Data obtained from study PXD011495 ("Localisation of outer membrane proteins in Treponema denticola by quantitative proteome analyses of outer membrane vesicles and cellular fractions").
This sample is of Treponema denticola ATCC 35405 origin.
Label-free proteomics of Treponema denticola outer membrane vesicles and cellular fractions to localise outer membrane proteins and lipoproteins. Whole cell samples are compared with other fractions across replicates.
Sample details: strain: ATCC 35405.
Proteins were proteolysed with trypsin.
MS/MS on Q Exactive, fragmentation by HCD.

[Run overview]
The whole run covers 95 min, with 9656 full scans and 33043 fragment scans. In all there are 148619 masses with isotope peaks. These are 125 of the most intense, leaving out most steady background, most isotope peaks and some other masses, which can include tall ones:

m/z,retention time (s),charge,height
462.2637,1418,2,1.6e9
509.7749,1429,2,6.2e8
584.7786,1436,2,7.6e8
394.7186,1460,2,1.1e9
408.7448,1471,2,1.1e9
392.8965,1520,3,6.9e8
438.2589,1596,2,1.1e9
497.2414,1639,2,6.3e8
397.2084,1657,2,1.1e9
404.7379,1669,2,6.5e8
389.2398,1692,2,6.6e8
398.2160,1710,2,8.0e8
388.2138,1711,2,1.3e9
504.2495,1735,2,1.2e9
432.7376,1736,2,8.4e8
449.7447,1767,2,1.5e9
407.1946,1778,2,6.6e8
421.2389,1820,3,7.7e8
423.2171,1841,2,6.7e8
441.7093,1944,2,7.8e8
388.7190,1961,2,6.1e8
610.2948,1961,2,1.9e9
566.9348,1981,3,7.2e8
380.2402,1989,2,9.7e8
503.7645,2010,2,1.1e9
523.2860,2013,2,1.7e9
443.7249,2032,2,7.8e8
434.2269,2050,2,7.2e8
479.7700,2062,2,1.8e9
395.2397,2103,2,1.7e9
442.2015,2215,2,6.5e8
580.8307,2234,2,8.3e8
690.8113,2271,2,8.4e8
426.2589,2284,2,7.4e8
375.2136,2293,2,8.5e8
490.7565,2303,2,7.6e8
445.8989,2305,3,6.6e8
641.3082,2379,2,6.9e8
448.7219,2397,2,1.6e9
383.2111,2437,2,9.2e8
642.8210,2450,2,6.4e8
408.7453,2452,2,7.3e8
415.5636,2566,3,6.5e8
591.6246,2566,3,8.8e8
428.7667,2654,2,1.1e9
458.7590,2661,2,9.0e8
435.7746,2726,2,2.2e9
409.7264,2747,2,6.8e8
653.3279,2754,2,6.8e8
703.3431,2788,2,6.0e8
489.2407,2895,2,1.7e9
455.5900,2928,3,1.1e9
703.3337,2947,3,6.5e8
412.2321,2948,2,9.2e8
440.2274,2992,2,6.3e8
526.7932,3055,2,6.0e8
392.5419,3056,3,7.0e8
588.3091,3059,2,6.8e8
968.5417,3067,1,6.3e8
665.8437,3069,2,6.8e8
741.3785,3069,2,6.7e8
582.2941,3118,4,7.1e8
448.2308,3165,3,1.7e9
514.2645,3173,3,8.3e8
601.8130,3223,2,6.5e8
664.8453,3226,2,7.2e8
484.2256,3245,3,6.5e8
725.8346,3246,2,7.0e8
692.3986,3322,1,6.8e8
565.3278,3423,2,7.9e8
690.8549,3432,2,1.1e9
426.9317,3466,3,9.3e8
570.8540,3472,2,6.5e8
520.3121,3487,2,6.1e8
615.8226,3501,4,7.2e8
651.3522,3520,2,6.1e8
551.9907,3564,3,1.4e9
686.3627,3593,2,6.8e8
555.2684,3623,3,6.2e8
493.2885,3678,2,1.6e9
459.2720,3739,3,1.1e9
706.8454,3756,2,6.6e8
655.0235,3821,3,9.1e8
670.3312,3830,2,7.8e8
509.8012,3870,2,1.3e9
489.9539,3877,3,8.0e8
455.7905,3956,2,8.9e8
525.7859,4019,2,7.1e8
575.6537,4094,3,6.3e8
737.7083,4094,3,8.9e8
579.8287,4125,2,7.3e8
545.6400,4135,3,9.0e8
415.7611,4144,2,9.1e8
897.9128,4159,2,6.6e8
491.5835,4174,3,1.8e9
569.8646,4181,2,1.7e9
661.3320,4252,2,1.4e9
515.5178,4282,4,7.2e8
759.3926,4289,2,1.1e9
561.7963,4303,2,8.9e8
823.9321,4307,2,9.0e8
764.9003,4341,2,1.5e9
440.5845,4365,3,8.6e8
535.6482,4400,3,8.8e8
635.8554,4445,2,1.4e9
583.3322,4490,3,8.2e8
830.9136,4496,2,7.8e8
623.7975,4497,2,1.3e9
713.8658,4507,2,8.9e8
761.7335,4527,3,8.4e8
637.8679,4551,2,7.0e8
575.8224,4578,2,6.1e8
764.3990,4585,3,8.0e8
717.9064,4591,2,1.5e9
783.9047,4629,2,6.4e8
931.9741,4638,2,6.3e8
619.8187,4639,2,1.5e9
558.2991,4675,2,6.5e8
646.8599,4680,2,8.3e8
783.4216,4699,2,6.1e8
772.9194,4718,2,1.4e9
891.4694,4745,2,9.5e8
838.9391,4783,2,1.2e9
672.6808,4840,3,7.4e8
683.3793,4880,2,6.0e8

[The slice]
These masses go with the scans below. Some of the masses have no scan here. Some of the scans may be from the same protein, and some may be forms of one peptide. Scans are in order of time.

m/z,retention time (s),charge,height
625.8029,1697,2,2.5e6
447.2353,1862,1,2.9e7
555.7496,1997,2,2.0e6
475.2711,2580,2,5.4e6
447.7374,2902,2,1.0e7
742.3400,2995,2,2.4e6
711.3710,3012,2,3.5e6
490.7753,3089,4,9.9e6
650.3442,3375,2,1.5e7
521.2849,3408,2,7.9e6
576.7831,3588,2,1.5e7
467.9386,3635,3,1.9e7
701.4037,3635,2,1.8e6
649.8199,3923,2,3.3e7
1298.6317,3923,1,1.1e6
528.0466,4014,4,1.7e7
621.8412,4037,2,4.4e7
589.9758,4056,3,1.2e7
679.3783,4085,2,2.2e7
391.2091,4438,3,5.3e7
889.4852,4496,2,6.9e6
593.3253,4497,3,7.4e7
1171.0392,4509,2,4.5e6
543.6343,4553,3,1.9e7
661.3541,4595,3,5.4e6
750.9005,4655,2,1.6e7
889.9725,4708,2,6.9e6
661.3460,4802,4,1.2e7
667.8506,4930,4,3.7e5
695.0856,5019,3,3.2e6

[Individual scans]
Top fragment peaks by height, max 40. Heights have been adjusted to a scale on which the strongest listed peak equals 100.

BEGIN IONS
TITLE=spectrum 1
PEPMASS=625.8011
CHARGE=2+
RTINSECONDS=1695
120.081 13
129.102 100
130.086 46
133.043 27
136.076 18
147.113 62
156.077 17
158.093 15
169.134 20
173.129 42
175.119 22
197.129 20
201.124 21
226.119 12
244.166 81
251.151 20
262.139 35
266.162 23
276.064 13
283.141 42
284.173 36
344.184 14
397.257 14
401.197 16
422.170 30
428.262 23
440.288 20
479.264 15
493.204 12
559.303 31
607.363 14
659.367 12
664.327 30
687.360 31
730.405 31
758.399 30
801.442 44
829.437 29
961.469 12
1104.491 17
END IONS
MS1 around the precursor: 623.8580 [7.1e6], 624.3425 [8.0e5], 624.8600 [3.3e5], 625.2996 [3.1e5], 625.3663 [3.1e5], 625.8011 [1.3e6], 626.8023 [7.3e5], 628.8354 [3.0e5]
Peptide candidates:
  RGTIMQAAC[+57.0215]DK	99%
Source protein: Malonyl CoA-acyl carrier protein transacylase (TDE_0601, Q73Q43)
Peak assignments: 129.10 -> y1-H2O; 147.11 -> y1; 130.09 -> y1-NH3; 801.44 -> a8; 262.14 -> y2; 559.30 -> b5; 730.41 -> a7; 687.36 -> b6; 422.17 -> y3; 758.40 -> b7; 829.44 -> b8; 133.04 -> immonium C(cam); 428.26 -> b4; 1104.49 -> b10; 344.18 -> b6++; 659.37 -> a6; 493.20 -> y4

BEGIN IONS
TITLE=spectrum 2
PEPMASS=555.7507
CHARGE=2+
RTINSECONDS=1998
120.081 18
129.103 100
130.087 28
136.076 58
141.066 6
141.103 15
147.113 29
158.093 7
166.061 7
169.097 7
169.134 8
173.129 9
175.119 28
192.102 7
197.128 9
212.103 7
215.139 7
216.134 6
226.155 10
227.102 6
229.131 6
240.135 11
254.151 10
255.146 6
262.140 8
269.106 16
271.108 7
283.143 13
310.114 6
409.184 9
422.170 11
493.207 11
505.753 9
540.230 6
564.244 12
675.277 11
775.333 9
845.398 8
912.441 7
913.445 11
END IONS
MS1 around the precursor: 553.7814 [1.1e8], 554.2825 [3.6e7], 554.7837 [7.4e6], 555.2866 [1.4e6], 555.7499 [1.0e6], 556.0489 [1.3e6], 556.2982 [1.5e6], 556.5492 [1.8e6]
Relative to scan 1, the neutral mass is about 140.10 Da lighter. Recurring here: scan 1's y1, y2, y3 and y4.
Peptide candidates:
  GTIM[+15.9949]QAAC[+57.0215]DK	99%
Source protein: Malonyl CoA-acyl carrier protein transacylase (TDE_0601, Q73Q43)
Peak assignments: 129.10 -> y1-H2O; 147.11 -> y1; 130.09 -> y1-NH3; 564.24 -> y5; 493.21 -> y4; 675.28 -> y6-NH3; 422.17 -> y3; 254.15 -> b3-H2O; 262.14 -> y2; 141.07 -> b2-H2O

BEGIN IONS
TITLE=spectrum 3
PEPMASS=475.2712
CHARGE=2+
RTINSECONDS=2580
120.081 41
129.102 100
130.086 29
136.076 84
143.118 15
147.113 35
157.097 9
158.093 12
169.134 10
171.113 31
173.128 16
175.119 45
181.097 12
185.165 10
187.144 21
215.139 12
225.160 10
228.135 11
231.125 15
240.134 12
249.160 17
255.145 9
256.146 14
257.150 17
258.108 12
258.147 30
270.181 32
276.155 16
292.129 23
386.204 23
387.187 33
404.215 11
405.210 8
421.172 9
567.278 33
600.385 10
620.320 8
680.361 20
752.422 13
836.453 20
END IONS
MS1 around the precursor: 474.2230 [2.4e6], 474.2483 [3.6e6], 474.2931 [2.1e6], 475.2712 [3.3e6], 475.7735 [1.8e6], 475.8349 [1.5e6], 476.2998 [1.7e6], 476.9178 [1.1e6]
Peptide candidates:
  IGVLYQEK	99%
Source protein: Uncharacterized protein (TDE_0558, Q73Q85)
Peak assignments: 129.10 -> y1-H2O; 136.08 -> immonium Y; 147.11 -> y1; 387.19 -> y3-NH3; 567.28 -> y4; 270.18 -> b3; 171.11 -> b2; 258.15 -> y2-H2O; 130.09 -> y1-NH3; 292.13 -> YQ internal; 386.20 -> y3-H2O; 680.36 -> y5; 836.45 -> y7; 276.16 -> y2; 143.12 -> a2; 258.11 -> QE internal; 404.22 -> y3; 157.10 -> GV internal; 421.17 -> YQE internal

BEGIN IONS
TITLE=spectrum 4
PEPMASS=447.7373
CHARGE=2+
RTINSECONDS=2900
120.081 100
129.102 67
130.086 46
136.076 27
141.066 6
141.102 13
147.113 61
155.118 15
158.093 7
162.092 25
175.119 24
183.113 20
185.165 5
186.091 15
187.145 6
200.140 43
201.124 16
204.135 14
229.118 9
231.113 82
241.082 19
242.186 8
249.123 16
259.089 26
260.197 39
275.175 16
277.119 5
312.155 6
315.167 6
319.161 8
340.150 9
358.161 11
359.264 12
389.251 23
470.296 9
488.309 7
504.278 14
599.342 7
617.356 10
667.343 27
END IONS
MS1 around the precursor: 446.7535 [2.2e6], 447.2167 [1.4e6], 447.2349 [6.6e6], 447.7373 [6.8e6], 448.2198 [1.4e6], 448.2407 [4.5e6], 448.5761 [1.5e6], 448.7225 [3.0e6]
Peptide candidates:
  EFEEVLK with an M+1 precursor	99%
Source protein: Malonyl CoA-acyl carrier protein transacylase (TDE_0601, Q73Q43)
Peak assignments: 120.08 -> immonium F; 129.10 -> y1-H2O; 147.11 -> y1; 130.09 -> y1-NH3; 260.20 -> y2; 249.12 -> a2; 359.26 -> y3; 358.16 -> EEV internal; 617.36 -> y5; 470.30 -> y4-H2O; 340.15 -> EEV-H2O internal; 242.19 -> y2-H2O; 599.34 -> y5-H2O; 488.31 -> y4; 277.12 -> b2

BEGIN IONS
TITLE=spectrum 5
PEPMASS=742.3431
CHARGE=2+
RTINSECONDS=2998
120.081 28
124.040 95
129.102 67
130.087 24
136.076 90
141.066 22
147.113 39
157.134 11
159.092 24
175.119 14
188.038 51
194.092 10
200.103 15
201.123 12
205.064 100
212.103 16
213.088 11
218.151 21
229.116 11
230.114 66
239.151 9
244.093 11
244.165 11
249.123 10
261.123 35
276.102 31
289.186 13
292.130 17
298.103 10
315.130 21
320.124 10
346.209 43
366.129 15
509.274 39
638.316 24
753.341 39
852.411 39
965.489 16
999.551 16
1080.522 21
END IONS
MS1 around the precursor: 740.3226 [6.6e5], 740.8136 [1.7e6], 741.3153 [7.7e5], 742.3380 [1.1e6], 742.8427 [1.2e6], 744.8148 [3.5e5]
Peptide candidates:
  GM[+15.9949]AQDIVDEYGAAK	99%
Source protein: Malonyl CoA-acyl carrier protein transacylase (TDE_0601, Q73Q43)
Peak assignments: 205.06 -> b2; 136.08 -> immonium Y; 129.10 -> y1-H2O; 346.21 -> y4; 753.34 -> y7; 509.27 -> y5; 852.41 -> y8; 147.11 -> y1; 276.10 -> b3; 638.32 -> y6; 130.09 -> y1-NH3; 141.07 -> b2-CH4SO; 218.15 -> y2; 1080.52 -> y10; 315.13 -> AQD internal; 292.13 -> YGA internal; 965.49 -> y9; 212.10 -> b3-CH4SO; 200.10 -> AQ internal; 289.19 -> y3; 201.12 -> y2-NH3; 229.12 -> DI internal; 244.09 -> QD internal

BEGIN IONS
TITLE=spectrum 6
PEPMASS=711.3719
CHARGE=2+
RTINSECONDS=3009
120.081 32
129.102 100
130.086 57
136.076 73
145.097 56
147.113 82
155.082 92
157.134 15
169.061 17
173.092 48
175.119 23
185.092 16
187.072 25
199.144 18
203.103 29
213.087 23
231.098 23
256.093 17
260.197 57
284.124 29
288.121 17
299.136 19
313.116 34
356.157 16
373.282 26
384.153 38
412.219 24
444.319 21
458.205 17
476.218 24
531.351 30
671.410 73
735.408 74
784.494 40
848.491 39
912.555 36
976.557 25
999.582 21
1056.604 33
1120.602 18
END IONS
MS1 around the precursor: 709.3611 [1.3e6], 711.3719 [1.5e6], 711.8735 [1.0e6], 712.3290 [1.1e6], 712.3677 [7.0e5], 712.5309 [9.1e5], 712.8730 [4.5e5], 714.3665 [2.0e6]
Peptide candidates:
  ATEGSGALGM[+15.9949]SAILK	99%
Source protein: Malonyl CoA-acyl carrier protein transacylase (TDE_0601, Q73Q43)
Peak assignments: 129.10 -> y1-H2O; 155.08 -> b2-H2O; 147.11 -> y1; 735.41 -> y7; 671.41 -> y7-CH4SO; 260.20 -> y2; 130.09 -> y1-NH3; 145.10 -> a2; 173.09 -> b2; 784.49 -> y8-CH4SO; 848.49 -> y8; 912.56 -> y10-CH4SO; 1056.60 -> y12-CH4SO; 531.35 -> y5; 284.12 -> b3-H2O; 203.10 -> TE-CO internal; 373.28 -> y3; 976.56 -> y10; 187.07 -> EG internal; 213.09 -> TE-H2O internal; 231.10 -> TE internal; 444.32 -> y4; 999.58 -> y11-CH4SO; 1120.60 -> y12; 169.06 -> EG-H2O internal; 288.12 -> TEG internal

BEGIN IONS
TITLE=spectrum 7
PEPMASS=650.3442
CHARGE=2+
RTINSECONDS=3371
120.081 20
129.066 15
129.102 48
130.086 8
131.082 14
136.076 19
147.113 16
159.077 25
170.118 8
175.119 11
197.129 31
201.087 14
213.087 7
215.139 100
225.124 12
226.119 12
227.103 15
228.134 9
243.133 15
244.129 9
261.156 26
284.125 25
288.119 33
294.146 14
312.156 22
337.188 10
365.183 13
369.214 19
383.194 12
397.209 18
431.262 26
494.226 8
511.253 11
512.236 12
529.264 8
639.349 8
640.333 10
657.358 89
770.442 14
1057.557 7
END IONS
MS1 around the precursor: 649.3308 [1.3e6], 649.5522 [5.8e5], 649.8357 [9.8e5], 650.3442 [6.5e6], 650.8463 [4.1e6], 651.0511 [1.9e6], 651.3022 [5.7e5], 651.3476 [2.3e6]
Peptide candidates:
  EISAEIPEGLNK	99%
Source protein: Na(+)-translocating NADH-quinone reductase, C subunit (nqrC, Q73PG3)
Peak assignments: 215.14 -> a2; 657.36 -> y6; 129.10 -> y1-H2O; 288.12 -> SAE internal; 261.16 -> y2; 431.26 -> y4; 159.08 -> SA internal; 284.13 -> PEG internal; 312.16 -> b3-H2O; 397.21 -> IPEG internal; 147.11 -> y1; 243.13 -> b2; 227.10 -> PE internal; 201.09 -> AE internal; 131.08 -> SA-CO internal; 770.44 -> y7; 512.24 -> b5-H2O; 383.19 -> b4-H2O; 225.12 -> b2-H2O; 511.25 -> PEGLN internal; 640.33 -> y6-NH3; 228.13 -> LN internal; 244.13 -> y2-NH3; 130.09 -> y1-NH3; 639.35 -> y6-H2O; 1057.56 -> y10

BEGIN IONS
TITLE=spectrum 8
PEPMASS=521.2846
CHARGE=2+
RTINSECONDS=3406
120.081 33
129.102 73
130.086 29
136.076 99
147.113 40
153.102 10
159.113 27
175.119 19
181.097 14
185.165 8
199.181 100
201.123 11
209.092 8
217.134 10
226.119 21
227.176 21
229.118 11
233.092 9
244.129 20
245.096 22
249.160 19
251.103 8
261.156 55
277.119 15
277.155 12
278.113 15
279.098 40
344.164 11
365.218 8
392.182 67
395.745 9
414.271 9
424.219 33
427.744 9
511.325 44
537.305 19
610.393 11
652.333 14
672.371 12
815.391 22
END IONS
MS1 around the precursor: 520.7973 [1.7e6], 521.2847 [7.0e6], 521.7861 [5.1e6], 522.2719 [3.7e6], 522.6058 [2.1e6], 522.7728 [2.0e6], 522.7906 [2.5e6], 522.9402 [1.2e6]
Peptide candidates:
  ILYDLYNK	99%
Source protein: Uncharacterized protein (TDE_0558, Q73Q85)
Peak assignments: 199.18 -> a2; 136.08 -> immonium Y; 129.10 -> y1-H2O; 392.18 -> LYD internal; 261.16 -> y2; 279.10 -> YD internal; 147.11 -> y1; 424.22 -> y3; 130.09 -> y1-NH3; 815.39 -> y6; 227.18 -> b2; 244.13 -> y2-NH3; 249.16 -> LY-CO internal; 537.31 -> y4; 278.11 -> YN internal; 652.33 -> y5; 277.16 -> LY internal; 201.12 -> DL-CO internal; 229.12 -> DL internal; 251.10 -> YD-CO internal

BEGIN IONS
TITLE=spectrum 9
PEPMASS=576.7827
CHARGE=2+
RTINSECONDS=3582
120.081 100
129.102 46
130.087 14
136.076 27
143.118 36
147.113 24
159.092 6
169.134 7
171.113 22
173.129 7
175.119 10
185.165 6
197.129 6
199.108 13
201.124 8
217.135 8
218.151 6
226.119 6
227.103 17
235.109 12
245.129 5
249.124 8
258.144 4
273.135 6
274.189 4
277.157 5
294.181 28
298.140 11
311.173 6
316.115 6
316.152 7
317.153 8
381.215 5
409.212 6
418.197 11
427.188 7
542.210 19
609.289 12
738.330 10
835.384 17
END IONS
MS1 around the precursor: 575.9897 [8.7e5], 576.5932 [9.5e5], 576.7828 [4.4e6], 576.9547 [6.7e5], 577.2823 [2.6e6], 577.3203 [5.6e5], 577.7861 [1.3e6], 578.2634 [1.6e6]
Peptide candidates:
  AVFPEAEDFK	99%
Source protein: Na(+)-translocating NADH-quinone reductase, C subunit (nqrC, Q73PG3)
Peak assignments: 120.08 -> immonium F; 129.10 -> y1-H2O; 143.12 -> a2; 294.18 -> y2; 147.11 -> y1; 171.11 -> b2; 542.21 -> PEAED internal; 835.38 -> y7; 227.10 -> PE internal; 130.09 -> y1-NH3; 199.11 -> PE-CO internal; 609.29 -> y5; 298.14 -> PEA internal; 418.20 -> y7++; 738.33 -> y6; 217.14 -> FP-CO internal; 409.21 -> y3; 316.12 -> AED internal; 245.13 -> FP internal; 277.16 -> y2-NH3

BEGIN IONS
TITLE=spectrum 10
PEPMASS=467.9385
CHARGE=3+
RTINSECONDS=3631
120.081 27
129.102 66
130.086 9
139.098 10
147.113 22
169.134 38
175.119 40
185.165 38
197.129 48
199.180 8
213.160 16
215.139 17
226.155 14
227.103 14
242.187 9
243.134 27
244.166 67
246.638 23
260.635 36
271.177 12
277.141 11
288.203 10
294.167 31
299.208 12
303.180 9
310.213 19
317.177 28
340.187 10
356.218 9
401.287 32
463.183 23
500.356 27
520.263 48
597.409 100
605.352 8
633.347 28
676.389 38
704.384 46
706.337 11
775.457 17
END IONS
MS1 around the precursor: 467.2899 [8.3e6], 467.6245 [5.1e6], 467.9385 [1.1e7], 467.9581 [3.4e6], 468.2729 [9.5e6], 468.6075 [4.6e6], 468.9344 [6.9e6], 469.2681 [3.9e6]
Peptide candidates:
  VLELLKPYSDPK	90%
Source protein: Malonyl CoA-acyl carrier protein transacylase (TDE_0601, Q73Q43)
Peak assignments: 244.17 -> y2; 129.10 -> y1-H2O; 185.17 -> a2; 147.11 -> y1; 213.16 -> b2; 226.16 -> y2-H2O; 706.34 -> y6; 130.09 -> y1-NH3

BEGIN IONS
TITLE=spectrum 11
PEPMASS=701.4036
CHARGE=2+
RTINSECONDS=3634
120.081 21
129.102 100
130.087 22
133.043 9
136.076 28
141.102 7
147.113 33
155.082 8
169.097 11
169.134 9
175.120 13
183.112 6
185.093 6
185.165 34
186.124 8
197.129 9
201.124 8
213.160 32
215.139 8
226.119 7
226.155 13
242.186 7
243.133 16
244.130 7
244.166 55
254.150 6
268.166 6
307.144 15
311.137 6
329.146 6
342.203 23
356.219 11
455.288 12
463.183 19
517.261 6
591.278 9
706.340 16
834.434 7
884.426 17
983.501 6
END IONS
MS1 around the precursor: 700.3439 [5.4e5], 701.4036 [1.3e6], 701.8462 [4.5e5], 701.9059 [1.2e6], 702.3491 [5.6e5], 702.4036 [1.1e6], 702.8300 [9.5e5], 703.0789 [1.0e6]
The same neutral mass as scan 10, at another charge and at about the same time. Recurring here: that scan's b2, y1, y2 and y6.
Peptide candidates:
  VLELLKPYSDPK	99%
Source protein: Malonyl CoA-acyl carrier protein transacylase (TDE_0601, Q73Q43)
Peak assignments: 129.10 -> y1-H2O; 244.17 -> y2; 185.17 -> a2; 147.11 -> y1; 213.16 -> b2; 136.08 -> immonium Y; 342.20 -> b3; 130.09 -> y1-NH3; 463.18 -> PYSD internal; 706.34 -> y6; 243.13 -> LE internal; 226.16 -> y2-H2O; 455.29 -> b4; 356.22 -> LEL internal; 591.28 -> y5-H2O; 215.14 -> LE-CO internal; 834.43 -> y7; 242.19 -> LK internal

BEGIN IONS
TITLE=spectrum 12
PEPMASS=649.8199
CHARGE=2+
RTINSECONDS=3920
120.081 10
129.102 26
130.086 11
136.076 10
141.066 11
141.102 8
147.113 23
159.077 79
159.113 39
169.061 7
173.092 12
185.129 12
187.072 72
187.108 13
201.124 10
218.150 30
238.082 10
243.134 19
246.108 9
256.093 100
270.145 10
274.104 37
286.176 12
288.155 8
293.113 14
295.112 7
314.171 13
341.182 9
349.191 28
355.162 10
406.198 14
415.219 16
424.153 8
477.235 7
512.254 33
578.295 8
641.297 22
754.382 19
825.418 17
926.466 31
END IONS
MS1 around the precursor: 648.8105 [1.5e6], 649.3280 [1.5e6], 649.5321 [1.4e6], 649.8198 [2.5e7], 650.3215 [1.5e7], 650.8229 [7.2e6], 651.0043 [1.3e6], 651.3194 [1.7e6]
Peptide candidates:
  DASVTAIEYMAK	99%
Source protein: Na(+)-translocating NADH-quinone reductase, C subunit (nqrC, Q73PG3)
Peak assignments: 256.09 -> b3-H2O; 159.08 -> a2; 187.07 -> b2; 159.11 -> SV-CO internal; 274.10 -> b3; 512.25 -> y4; 926.47 -> y8; 218.15 -> y2; 349.19 -> y3; 129.10 -> y1-H2O; 147.11 -> y1; 641.30 -> y5; 754.38 -> y6; 243.13 -> IE internal; 825.42 -> y7; 415.22 -> TAIE internal; 293.11 -> EY internal; 406.20 -> IEY internal; 314.17 -> AIE internal; 187.11 -> SV internal; 173.09 -> TA internal; 286.18 -> TAI internal; 185.13 -> AI internal; 130.09 -> y1-NH3; 136.08 -> immonium Y; 355.16 -> b4-H2O; 201.12 -> y2-NH3; 270.15 -> SVT-H2O internal; 246.11 -> a3; 288.16 -> SVT internal; 424.15 -> EYM internal; 295.11 -> YM internal; 477.24 -> AIEY internal; 169.06 -> b2-H2O

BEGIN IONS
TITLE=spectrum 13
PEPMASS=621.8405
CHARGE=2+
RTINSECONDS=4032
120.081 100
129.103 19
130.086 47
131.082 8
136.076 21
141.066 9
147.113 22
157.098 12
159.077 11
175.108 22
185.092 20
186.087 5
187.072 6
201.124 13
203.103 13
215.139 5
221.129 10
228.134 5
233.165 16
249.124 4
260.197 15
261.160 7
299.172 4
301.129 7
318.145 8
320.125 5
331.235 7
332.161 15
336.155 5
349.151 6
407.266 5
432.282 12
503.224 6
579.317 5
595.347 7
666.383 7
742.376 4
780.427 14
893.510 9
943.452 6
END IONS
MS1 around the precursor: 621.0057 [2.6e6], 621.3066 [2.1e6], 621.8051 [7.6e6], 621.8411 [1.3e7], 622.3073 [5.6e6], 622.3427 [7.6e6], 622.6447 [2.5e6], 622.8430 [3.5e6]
Peptide candidates:
  TTFLNAYTAIK	99%
Source protein: Na(+)-translocating NADH-quinone reductase, C subunit (nqrC, Q73PG3)
Peak assignments: 120.08 -> immonium F; 130.09 -> y1-NH3; 147.11 -> y1; 175.11 -> a2; 136.08 -> immonium Y; 185.09 -> b2-H2O; 129.10 -> y1-H2O; 233.17 -> FL-CO internal; 260.20 -> y2; 332.16 -> b3-H2O; 780.43 -> y7; 203.10 -> b2; 432.28 -> y4; 221.13 -> TF-CO internal; 893.51 -> y8; 318.15 -> AYT-H2O internal; 331.24 -> y3; 595.35 -> y5; 666.38 -> y6; 261.16 -> FL internal; 349.15 -> NAY internal; 186.09 -> NA internal; 228.13 -> LN internal; 336.16 -> AYT internal; 299.17 -> LNA internal; 249.12 -> TF internal

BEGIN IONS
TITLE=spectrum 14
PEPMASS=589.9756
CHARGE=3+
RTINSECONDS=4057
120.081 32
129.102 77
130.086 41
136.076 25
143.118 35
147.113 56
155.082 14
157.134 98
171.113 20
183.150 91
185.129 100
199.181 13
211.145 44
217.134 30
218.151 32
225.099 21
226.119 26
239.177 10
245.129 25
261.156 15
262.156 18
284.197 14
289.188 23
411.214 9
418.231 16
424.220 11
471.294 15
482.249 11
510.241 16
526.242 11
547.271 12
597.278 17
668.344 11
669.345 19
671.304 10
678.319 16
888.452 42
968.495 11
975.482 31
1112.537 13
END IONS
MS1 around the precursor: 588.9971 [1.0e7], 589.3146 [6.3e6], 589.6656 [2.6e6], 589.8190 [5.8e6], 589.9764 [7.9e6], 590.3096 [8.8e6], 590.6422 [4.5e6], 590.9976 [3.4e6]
Peptide candidates:
  LAVAGPFHSPLMEEAAK	99%
Source protein: Malonyl CoA-acyl carrier protein transacylase (TDE_0601, Q73Q43)
Peak assignments: 185.13 -> b2; 157.13 -> a2; 183.15 -> PL-CO internal; 129.10 -> y1-H2O; 147.11 -> y1; 211.15 -> PL internal; 888.45 -> y8; 130.09 -> y1-NH3; 143.12 -> AV-CO internal; 120.08 -> immonium F; 218.15 -> y2; 975.48 -> y9; 217.13 -> PF-CO internal; 226.12 -> AGP internal; 245.13 -> PF internal; 289.19 -> y3; 225.10 -> HS internal; 171.11 -> AV internal; 418.23 -> y4; 678.32 -> y6; 284.20 -> b3; 155.08 -> GP internal; 1112.54 -> y10; 547.27 -> y5; 671.30 -> PLMEEA internal

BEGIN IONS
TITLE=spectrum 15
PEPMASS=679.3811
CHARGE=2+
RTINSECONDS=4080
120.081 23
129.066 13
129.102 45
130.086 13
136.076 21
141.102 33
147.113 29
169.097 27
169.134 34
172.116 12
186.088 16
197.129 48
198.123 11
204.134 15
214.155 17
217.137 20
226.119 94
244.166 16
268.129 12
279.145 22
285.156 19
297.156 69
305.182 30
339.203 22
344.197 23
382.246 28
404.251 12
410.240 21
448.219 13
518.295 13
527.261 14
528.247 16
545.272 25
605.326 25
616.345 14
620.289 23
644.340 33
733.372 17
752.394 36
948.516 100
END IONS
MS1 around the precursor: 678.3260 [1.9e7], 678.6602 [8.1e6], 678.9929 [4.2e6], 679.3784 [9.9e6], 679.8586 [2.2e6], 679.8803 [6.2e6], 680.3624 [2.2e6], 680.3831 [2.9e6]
Peptide candidates:
  APQIPVFSNVTGK	99%
Source protein: Malonyl CoA-acyl carrier protein transacylase (TDE_0601, Q73Q43)
Peak assignments: 948.52 -> y9; 226.12 -> PQ internal; 297.16 -> b3; 197.13 -> PV internal; 129.10 -> y1-H2O; 752.39 -> y7; 169.13 -> PV-CO internal; 644.34 -> PVFSNV internal; 141.10 -> a2; 305.18 -> y3; 147.11 -> y1; 382.25 -> a4; 169.10 -> b2; 605.33 -> y6; 545.27 -> PVFSN internal; 120.08 -> immonium F; 344.20 -> PVF internal; 339.20 -> PQI internal; 279.15 -> b3-H2O; 410.24 -> b4; 204.13 -> y2; 130.09 -> y1-NH3; 518.30 -> y5; 448.22 -> VFSN internal; 404.25 -> y4; 198.12 -> PQ-CO internal

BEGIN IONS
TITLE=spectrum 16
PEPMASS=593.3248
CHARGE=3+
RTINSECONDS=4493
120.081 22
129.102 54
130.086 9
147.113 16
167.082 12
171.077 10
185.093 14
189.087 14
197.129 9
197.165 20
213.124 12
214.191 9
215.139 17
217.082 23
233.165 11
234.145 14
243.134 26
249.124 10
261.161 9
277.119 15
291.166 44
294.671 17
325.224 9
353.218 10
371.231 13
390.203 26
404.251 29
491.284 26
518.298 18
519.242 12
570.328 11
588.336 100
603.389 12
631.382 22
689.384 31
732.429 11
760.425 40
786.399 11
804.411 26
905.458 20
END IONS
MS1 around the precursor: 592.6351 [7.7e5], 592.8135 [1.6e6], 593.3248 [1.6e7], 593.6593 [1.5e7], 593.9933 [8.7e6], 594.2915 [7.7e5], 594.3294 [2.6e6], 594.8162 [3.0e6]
Peptide candidates:
  KIEFLELTDTPSLGSK	99%
Source protein: Na(+)-translocating NADH-quinone reductase, C subunit (nqrC, Q73PG3)
Peak assignments: 588.34 -> y6; 129.10 -> y1-H2O; 291.17 -> y3; 760.43 -> b6; 689.38 -> y7; 404.25 -> y4; 804.41 -> y8; 243.13 -> IE internal; 491.28 -> y5; 390.20 -> IEF internal; 217.08 -> TD internal; 631.38 -> b5; 120.08 -> immonium F; 905.46 -> y9; 518.30 -> b4; 294.67 -> y6++; 215.14 -> LT internal; 147.11 -> y1; 277.12 -> EF internal; 234.15 -> y2; 185.09 -> PS internal; 189.09 -> TD-CO internal; 371.23 -> b3; 167.08 -> PS-H2O internal; 519.24 -> EFLE internal; 603.39 -> a5; 233.17 -> FL-CO internal; 570.33 -> y6-H2O; 732.43 -> a6; 786.40 -> y8-H2O; 353.22 -> b3-H2O; 249.12 -> EF-CO internal; 214.19 -> a2; 130.09 -> y1-NH3; 261.16 -> FL internal; 197.13 -> LT-H2O internal

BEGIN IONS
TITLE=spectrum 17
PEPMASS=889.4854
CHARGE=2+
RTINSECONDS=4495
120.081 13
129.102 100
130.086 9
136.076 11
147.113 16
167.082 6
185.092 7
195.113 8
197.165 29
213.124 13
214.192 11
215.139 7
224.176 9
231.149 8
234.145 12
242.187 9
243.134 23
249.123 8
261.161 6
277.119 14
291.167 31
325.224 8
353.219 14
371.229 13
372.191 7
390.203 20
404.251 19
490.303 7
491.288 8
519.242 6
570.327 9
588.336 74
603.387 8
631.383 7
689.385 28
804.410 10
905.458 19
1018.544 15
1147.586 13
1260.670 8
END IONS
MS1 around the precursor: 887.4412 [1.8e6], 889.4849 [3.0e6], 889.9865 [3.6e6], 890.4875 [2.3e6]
The same neutral mass as scan 16, at another charge and at about the same time. The peaks in common include scan 16's y2, y3, y4, y5, y6, y7, y8 and y9.
Peptide candidates:
  KIEFLELTDTPSLGSK	99%
Source protein: Na(+)-translocating NADH-quinone reductase, C subunit (nqrC, Q73PG3)
Peak assignments: 129.10 -> y1-H2O; 588.34 -> y6; 291.17 -> y3; 689.39 -> y7; 243.13 -> IE internal; 390.20 -> IEF internal; 404.25 -> y4; 905.46 -> y9; 147.11 -> y1; 1018.54 -> y10; 353.22 -> b3-H2O; 277.12 -> EF internal; 120.08 -> immonium F; 1147.59 -> y11; 371.23 -> b3; 234.15 -> y2; 214.19 -> a2; 804.41 -> y8; 224.18 -> b2-H2O; 130.09 -> y1-NH3; 570.33 -> y6-H2O; 242.19 -> b2; 1260.67 -> y12; 603.39 -> a5; 249.12 -> EF-CO internal; 491.29 -> y5; 215.14 -> LT internal; 372.19 -> IEF-H2O internal; 185.09 -> PS internal; 631.38 -> b5; 519.24 -> EFLE internal; 261.16 -> FL internal; 167.08 -> PS-H2O internal

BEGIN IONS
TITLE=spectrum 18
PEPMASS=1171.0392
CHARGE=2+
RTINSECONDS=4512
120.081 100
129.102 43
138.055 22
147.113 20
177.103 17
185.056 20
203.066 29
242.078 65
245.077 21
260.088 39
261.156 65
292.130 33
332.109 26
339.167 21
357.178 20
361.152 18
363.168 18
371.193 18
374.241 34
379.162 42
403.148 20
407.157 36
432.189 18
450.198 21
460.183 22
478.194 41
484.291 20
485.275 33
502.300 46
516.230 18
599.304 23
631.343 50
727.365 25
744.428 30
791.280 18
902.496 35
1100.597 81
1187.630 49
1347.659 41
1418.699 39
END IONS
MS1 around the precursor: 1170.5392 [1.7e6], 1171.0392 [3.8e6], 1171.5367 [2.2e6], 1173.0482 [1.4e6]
Peptide candidates:
  DSGFASDELAC[+57.0215]SPTGTLEQLNK with an M+1 precursor	99%
Source protein: Malonyl CoA-acyl carrier protein transacylase (TDE_0601, Q73Q43)
Peak assignments: 120.08 -> immonium F; 1100.60 -> y10; 242.08 -> b3-H2O; 261.16 -> y2; 631.34 -> y5; 1187.63 -> y11; 502.30 -> y4; 129.10 -> y1-H2O; 379.16 -> a4; 478.19 -> b5; 1347.66 -> y12; 1418.70 -> y13; 260.09 -> b3; 407.16 -> b4; 902.50 -> y8; 374.24 -> y3; 485.28 -> y4-NH3; 292.13 -> SGF internal; 744.43 -> y6; 203.07 -> b2; 332.11 -> SDE internal; 599.30 -> PTGTLE internal; 460.18 -> b5-H2O; 450.20 -> a5; 245.08 -> DE internal; 403.15 -> ASDE internal; 185.06 -> b2-H2O; 147.11 -> y1; 357.18 -> PTGT internal; 484.29 -> y4-H2O; 371.19 -> LEQ internal; 432.19 -> LAC[+57.0215]S internal; 363.17 -> SGFA internal; 791.28 -> b8-H2O

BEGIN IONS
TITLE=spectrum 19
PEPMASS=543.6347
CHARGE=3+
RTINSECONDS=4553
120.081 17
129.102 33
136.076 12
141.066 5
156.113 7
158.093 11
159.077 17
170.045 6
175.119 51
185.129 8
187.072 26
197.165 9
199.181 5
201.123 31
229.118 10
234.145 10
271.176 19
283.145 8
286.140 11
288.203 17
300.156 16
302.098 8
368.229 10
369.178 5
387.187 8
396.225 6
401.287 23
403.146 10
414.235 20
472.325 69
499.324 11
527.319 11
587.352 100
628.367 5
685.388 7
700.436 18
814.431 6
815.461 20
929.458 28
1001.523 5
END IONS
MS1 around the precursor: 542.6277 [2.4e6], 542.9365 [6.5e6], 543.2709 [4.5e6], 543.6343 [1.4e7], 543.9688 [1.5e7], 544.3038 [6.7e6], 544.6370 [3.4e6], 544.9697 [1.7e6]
Peptide candidates:
  KIGDITGEDIDALLR	99%
Source protein: Malonyl CoA-acyl carrier protein transacylase (TDE_0601, Q73Q43)
Peak assignments: 587.35 -> y5; 472.33 -> y4; 175.12 -> y1; 201.12 -> DI-CO internal; 929.46 -> b9; 187.07 -> GE internal; 401.29 -> y3; 414.24 -> b4; 815.46 -> y7; 271.18 -> y2-NH3; 700.44 -> y6; 288.20 -> y2; 159.08 -> TG internal; 300.16 -> IDA internal; 158.09 -> y1-NH3; 286.14 -> IGD internal; 527.32 -> b5; 499.32 -> a5; 229.12 -> DI internal; 403.15 -> TGED internal; 302.10 -> GED internal; 185.13 -> AL internal; 387.19 -> GDIT internal; 685.39 -> b7; 396.23 -> b4-H2O; 814.43 -> b8; 141.07 -> TG-H2O internal; 1001.52 -> y9; 628.37 -> b6

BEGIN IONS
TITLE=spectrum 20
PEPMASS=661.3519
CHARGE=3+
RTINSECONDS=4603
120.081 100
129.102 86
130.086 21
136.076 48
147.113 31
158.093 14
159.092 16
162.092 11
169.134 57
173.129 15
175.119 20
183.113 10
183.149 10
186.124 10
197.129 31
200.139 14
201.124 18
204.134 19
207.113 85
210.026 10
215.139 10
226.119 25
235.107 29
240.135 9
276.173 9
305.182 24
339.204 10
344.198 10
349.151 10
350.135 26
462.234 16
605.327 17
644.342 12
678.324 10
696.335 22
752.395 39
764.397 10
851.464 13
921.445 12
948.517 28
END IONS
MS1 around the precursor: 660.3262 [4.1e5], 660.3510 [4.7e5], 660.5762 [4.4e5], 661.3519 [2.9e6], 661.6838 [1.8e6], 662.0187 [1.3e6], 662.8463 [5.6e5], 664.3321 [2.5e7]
Compared with scan 15, the neutral mass is about 624.29 Da heavier. Recurring here: scan 15's y1, y2, y3, y6, y7 and y9. Moved by the same mass: that scan's b3 to 921.45 (b8 here).
Peptide candidates:
  SFDFKAPQIPVFSNVTGK	99%
Source protein: Malonyl CoA-acyl carrier protein transacylase (TDE_0601, Q73Q43)
Peak assignments: 120.08 -> immonium F; 129.10 -> y1-H2O; 207.11 -> a2; 169.13 -> PV-CO internal; 752.40 -> y7; 147.11 -> y1; 197.13 -> PV internal; 235.11 -> b2; 948.52 -> y9; 350.14 -> b3; 226.12 -> PQ internal; 305.18 -> y3; 696.34 -> b6; 130.09 -> y1-NH3; 204.13 -> y2; 201.12 -> VT internal; 605.33 -> y6; 462.23 -> DFKA internal; 173.13 -> VT-CO internal; 200.14 -> KA internal; 851.46 -> y8; 921.45 -> b8; 644.34 -> PVFSNV internal; 339.20 -> PQI internal; 349.15 -> FSN internal; 186.12 -> y2-H2O; 344.20 -> PVF internal; 678.32 -> b6-H2O; 183.11 -> VT-H2O internal; 276.17 -> FK internal

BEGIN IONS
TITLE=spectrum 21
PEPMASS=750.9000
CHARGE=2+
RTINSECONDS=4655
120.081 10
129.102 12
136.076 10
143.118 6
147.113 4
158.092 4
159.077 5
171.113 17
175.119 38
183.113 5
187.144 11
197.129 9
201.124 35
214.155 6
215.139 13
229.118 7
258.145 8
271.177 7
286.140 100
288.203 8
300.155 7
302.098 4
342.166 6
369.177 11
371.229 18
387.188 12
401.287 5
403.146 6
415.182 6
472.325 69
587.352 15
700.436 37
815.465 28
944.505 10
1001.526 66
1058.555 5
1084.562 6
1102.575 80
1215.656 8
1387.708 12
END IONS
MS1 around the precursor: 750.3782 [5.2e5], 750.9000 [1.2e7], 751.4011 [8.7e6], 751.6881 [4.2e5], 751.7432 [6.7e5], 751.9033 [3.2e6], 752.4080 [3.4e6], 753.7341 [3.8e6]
Relative to scan 19, the neutral mass is about 128.10 Da lighter. The peaks in common include that scan's y1, y2, y3, y4, y5, y6, y7 and y9. Shifted by that mass: scan 19's b4 to 286.14 (b3 here).
Peptide candidates:
  IGDITGEDIDALLR	99%
Source protein: Malonyl CoA-acyl carrier protein transacylase (TDE_0601, Q73Q43)
Peak assignments: 286.14 -> b3; 1102.58 -> y10; 472.33 -> y4; 1001.53 -> y9; 175.12 -> y1; 700.44 -> y6; 201.12 -> DI-CO internal; 815.47 -> y7; 171.11 -> b2; 587.35 -> y5; 215.14 -> IT internal; 1387.71 -> y13; 387.19 -> GDIT internal; 187.14 -> IT-CO internal; 944.51 -> y8; 197.13 -> IT-H2O internal; 258.15 -> a3; 1215.66 -> y11; 288.20 -> y2; 271.18 -> y2-NH3; 300.16 -> IDA internal; 229.12 -> DI internal; 1084.56 -> y10-H2O; 143.12 -> a2; 415.18 -> GEDI internal; 403.15 -> TGED internal; 401.29 -> y3; 159.08 -> TG internal; 158.09 -> y1-NH3; 302.10 -> GED internal

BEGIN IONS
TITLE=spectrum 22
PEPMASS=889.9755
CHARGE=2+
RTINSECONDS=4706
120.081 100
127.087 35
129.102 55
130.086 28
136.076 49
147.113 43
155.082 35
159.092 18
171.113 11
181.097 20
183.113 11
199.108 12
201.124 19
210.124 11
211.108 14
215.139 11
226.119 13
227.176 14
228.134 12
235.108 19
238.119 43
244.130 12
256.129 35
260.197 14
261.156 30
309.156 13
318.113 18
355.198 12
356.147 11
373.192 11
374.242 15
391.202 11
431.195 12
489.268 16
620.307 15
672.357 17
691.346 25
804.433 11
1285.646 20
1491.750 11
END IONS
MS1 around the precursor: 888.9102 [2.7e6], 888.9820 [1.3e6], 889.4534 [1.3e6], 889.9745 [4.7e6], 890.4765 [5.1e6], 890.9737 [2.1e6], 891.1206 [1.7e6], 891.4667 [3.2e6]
Peptide candidates:
  GPTYASATILIAMDLNK	98%
Source protein: Na(+)-translocating NADH-quinone reductase, C subunit (nqrC, Q73PG3)
Peak assignments: 129.10 -> y1-H2O; 136.08 -> immonium Y; 238.12 -> b3-H2O; 147.11 -> y1; 256.13 -> b3; 155.08 -> b2; 127.09 -> a2; 261.16 -> y2; 130.09 -> y1-NH3; 691.35 -> y6; 181.10 -> PT-H2O internal; 235.11 -> YA internal; 318.11 -> AMD internal; 489.27 -> y4; 374.24 -> y3; 620.31 -> y5; 227.18 -> IL internal; 228.13 -> a3; 199.11 -> PT internal; 431.20 -> IAMD internal; 244.13 -> y2-NH3; 171.11 -> PT-CO internal; 215.14 -> TI internal; 804.43 -> y7

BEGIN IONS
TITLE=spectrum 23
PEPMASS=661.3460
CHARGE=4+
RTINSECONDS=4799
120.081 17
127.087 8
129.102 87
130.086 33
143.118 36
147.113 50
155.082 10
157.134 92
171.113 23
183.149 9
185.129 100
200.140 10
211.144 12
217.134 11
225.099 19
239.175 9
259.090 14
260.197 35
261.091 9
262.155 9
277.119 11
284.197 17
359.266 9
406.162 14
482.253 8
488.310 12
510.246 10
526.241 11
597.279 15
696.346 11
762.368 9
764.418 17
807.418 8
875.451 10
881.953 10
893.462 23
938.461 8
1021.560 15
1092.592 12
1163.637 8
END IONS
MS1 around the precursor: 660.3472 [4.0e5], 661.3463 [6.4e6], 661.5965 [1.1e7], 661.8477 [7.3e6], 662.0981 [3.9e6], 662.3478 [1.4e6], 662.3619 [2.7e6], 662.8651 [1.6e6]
Against scan 14, this peptide measures about 874.45 Da heavier. Recurring here: scan 14's b2, b3 and y1. Moved by the same mass: that scan's y2 to 1092.59 (y9 here), y3 to 1163.64 (y10 here).
Peptide candidates:
  LAVAGPFHSPLMEEAAKEFEEVLK	99%
Source protein: Malonyl CoA-acyl carrier protein transacylase (TDE_0601, Q73Q43)
Peak assignments: 185.13 -> b2; 157.13 -> a2; 129.10 -> y1-H2O; 147.11 -> y1; 143.12 -> AV-CO internal; 260.20 -> y2; 130.09 -> y1-NH3; 171.11 -> AV internal; 893.46 -> y7; 225.10 -> HS internal; 764.42 -> y6; 120.08 -> immonium F; 284.20 -> b3; 1021.56 -> y8; 406.16 -> EFE internal; 488.31 -> y4; 1092.59 -> y9; 211.14 -> PL internal; 277.12 -> EF internal; 875.45 -> b17++; 200.14 -> AK internal; 155.08 -> GP internal; 881.95 -> y15++; 183.15 -> PL-CO internal; 359.27 -> y3; 261.09 -> ME internal; 1163.64 -> y10; 127.09 -> GP-CO internal

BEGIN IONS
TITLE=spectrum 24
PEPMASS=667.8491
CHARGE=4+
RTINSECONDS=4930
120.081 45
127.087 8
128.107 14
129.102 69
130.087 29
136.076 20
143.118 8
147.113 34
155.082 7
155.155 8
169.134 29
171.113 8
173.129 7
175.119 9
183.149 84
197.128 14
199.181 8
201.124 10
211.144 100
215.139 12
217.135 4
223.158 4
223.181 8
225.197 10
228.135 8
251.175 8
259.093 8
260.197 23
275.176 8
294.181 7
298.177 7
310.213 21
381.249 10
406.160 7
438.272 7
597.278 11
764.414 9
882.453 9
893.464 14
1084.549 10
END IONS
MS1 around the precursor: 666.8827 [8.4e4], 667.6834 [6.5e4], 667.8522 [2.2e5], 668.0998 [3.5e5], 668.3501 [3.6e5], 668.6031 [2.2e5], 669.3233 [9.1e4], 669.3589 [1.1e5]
Peptide candidates:
  [+26.0157]-LAVAGPFHSPLMEEAAKEFEEVLK	40%
  anything else	60%
Source protein: Malonyl CoA-acyl carrier protein transacylase (TDE_0601, Q73Q43), if the peptide is right
Peak assignments: 211.14 -> b2; 183.15 -> a2; 129.10 -> y1-H2O; 120.08 -> immonium F; 147.11 -> y1; 130.09 -> y1-NH3; 260.20 -> y2; 310.21 -> b3; 893.46 -> y7; 381.25 -> b4; 764.41 -> y6; 228.14 -> VAG internal; 127.09 -> GP-CO internal; 143.12 -> AV-CO internal; 171.11 -> AV internal; 259.09 -> EE internal; 438.27 -> b5; 298.18 -> SPL internal; 406.16 -> EFE internal; 155.08 -> GP internal

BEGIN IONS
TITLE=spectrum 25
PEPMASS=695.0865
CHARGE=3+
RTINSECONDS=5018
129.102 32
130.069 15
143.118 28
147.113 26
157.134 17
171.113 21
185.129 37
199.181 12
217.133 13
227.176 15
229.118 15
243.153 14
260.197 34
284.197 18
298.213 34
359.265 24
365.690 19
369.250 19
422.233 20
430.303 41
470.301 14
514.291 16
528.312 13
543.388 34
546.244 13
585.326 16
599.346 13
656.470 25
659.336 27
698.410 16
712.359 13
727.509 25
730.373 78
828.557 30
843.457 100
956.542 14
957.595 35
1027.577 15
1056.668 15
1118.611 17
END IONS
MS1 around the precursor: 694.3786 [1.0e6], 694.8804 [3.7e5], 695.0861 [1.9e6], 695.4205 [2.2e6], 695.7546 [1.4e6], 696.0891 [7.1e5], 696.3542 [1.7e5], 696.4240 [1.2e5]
Peptide candidates:
  SDKSQLAIIAVETAILAVLK	99%
Source protein: Malonyl CoA-acyl carrier protein transacylase (TDE_0601, Q73Q43)
Peak assignments: 843.46 -> b8; 730.37 -> b7; 430.30 -> y4; 185.13 -> LA internal; 957.60 -> y9; 260.20 -> y2; 298.21 -> LAI internal; 543.39 -> y5; 129.10 -> y1-H2O; 828.56 -> y8; 143.12 -> AV-CO internal; 659.34 -> b6; 147.11 -> y1; 727.51 -> y7; 656.47 -> y6; 359.27 -> y3; 171.11 -> AV internal; 422.23 -> b8++; 365.69 -> b7++; 369.25 -> AIIA internal; 284.20 -> IAV internal; 157.13 -> LA-CO internal; 514.29 -> b10++; 1027.58 -> b10; 1056.67 -> y10; 227.18 -> II internal; 229.12 -> VE internal; 470.30 -> y9-H2O++; 956.54 -> b9; 712.36 -> b7-H2O; 199.18 -> II-CO internal

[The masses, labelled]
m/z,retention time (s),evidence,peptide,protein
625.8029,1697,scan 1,RGTIMQAAC[+57.0215]DK,Malonyl CoA-acyl carrier protein transacylase (Q73Q43)
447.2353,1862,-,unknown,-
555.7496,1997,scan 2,GTIM[+15.9949]QAAC[+57.0215]DK,Malonyl CoA-acyl carrier protein transacylase (Q73Q43)
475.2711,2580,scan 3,IGVLYQEK,Uncharacterized protein (Q73Q85)
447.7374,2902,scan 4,EFEEVLK with an M+1 precursor,Malonyl CoA-acyl carrier protein transacylase (Q73Q43)
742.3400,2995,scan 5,GM[+15.9949]AQDIVDEYGAAK,Malonyl CoA-acyl carrier protein transacylase (Q73Q43)
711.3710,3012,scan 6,ATEGSGALGM[+15.9949]SAILK,Malonyl CoA-acyl carrier protein transacylase (Q73Q43)
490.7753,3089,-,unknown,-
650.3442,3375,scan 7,EISAEIPEGLNK,nqrC
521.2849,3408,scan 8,ILYDLYNK,Uncharacterized protein (Q73Q85)
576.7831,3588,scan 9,AVFPEAEDFK,nqrC
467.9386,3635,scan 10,VLELLKPYSDPK,Malonyl CoA-acyl carrier protein transacylase (Q73Q43)
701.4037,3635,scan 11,VLELLKPYSDPK,Malonyl CoA-acyl carrier protein transacylase (Q73Q43)
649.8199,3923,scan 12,DASVTAIEYMAK,nqrC
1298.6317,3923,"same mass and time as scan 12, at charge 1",DASVTAIEYMAK,nqrC
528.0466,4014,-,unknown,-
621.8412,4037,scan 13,TTFLNAYTAIK,nqrC
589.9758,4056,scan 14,LAVAGPFHSPLMEEAAK,Malonyl CoA-acyl carrier protein transacylase (Q73Q43)
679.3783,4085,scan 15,APQIPVFSNVTGK,Malonyl CoA-acyl carrier protein transacylase (Q73Q43)
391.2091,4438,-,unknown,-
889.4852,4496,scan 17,KIEFLELTDTPSLGSK,nqrC
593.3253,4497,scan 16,KIEFLELTDTPSLGSK,nqrC
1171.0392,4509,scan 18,DSGFASDELAC[+57.0215]SPTGTLEQLNK with an M+1 precursor,Malonyl CoA-acyl carrier protein transacylase (Q73Q43)
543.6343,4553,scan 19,KIGDITGEDIDALLR,Malonyl CoA-acyl carrier protein transacylase (Q73Q43)
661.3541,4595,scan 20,SFDFKAPQIPVFSNVTGK,Malonyl CoA-acyl carrier protein transacylase (Q73Q43)
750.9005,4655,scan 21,IGDITGEDIDALLR,Malonyl CoA-acyl carrier protein transacylase (Q73Q43)
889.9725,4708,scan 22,GPTYASATILIAMDLNK,nqrC
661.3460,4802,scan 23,LAVAGPFHSPLMEEAAKEFEEVLK,Malonyl CoA-acyl carrier protein transacylase (Q73Q43)
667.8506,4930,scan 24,[+26.0157]-LAVAGPFHSPLMEEAAKEFEEVLK (only a guess),"Malonyl CoA-acyl carrier protein transacylase (Q73Q43), if the peptide is right"
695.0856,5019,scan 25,SDKSQLAIIAVETAILAVLK,Malonyl CoA-acyl carrier protein transacylase (Q73Q43)

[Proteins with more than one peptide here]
- Scans 1, 2, 4, 5, 6, 10, 11, 14, 15, 18, 19, 20, 21, 23 and 25: 14 peptides of Malonyl CoA-acyl carrier protein transacylase (TDE_0601, Q73Q43). These scans cover residues 17-30, 35-49, 59-78, 116-126, 131-145, 151-162, 204-245 and 301-322 of its 325 residues. Scan 24 may belong here too.
- Scans 3 and 8: 2 peptides of Uncharacterized protein (TDE_0558, Q73Q85). These scans cover residues 38-45 and 172-179 of its 210 residues.
- Scans 7, 9, 12, 13, 16, 17 and 22: 6 peptides of Na(+)-translocating NADH-quinone reductase, C subunit (nqrC, Q73PG3). These scans cover residues 47-79, 92-108, 112-127 and 171-182 of its 189 residues.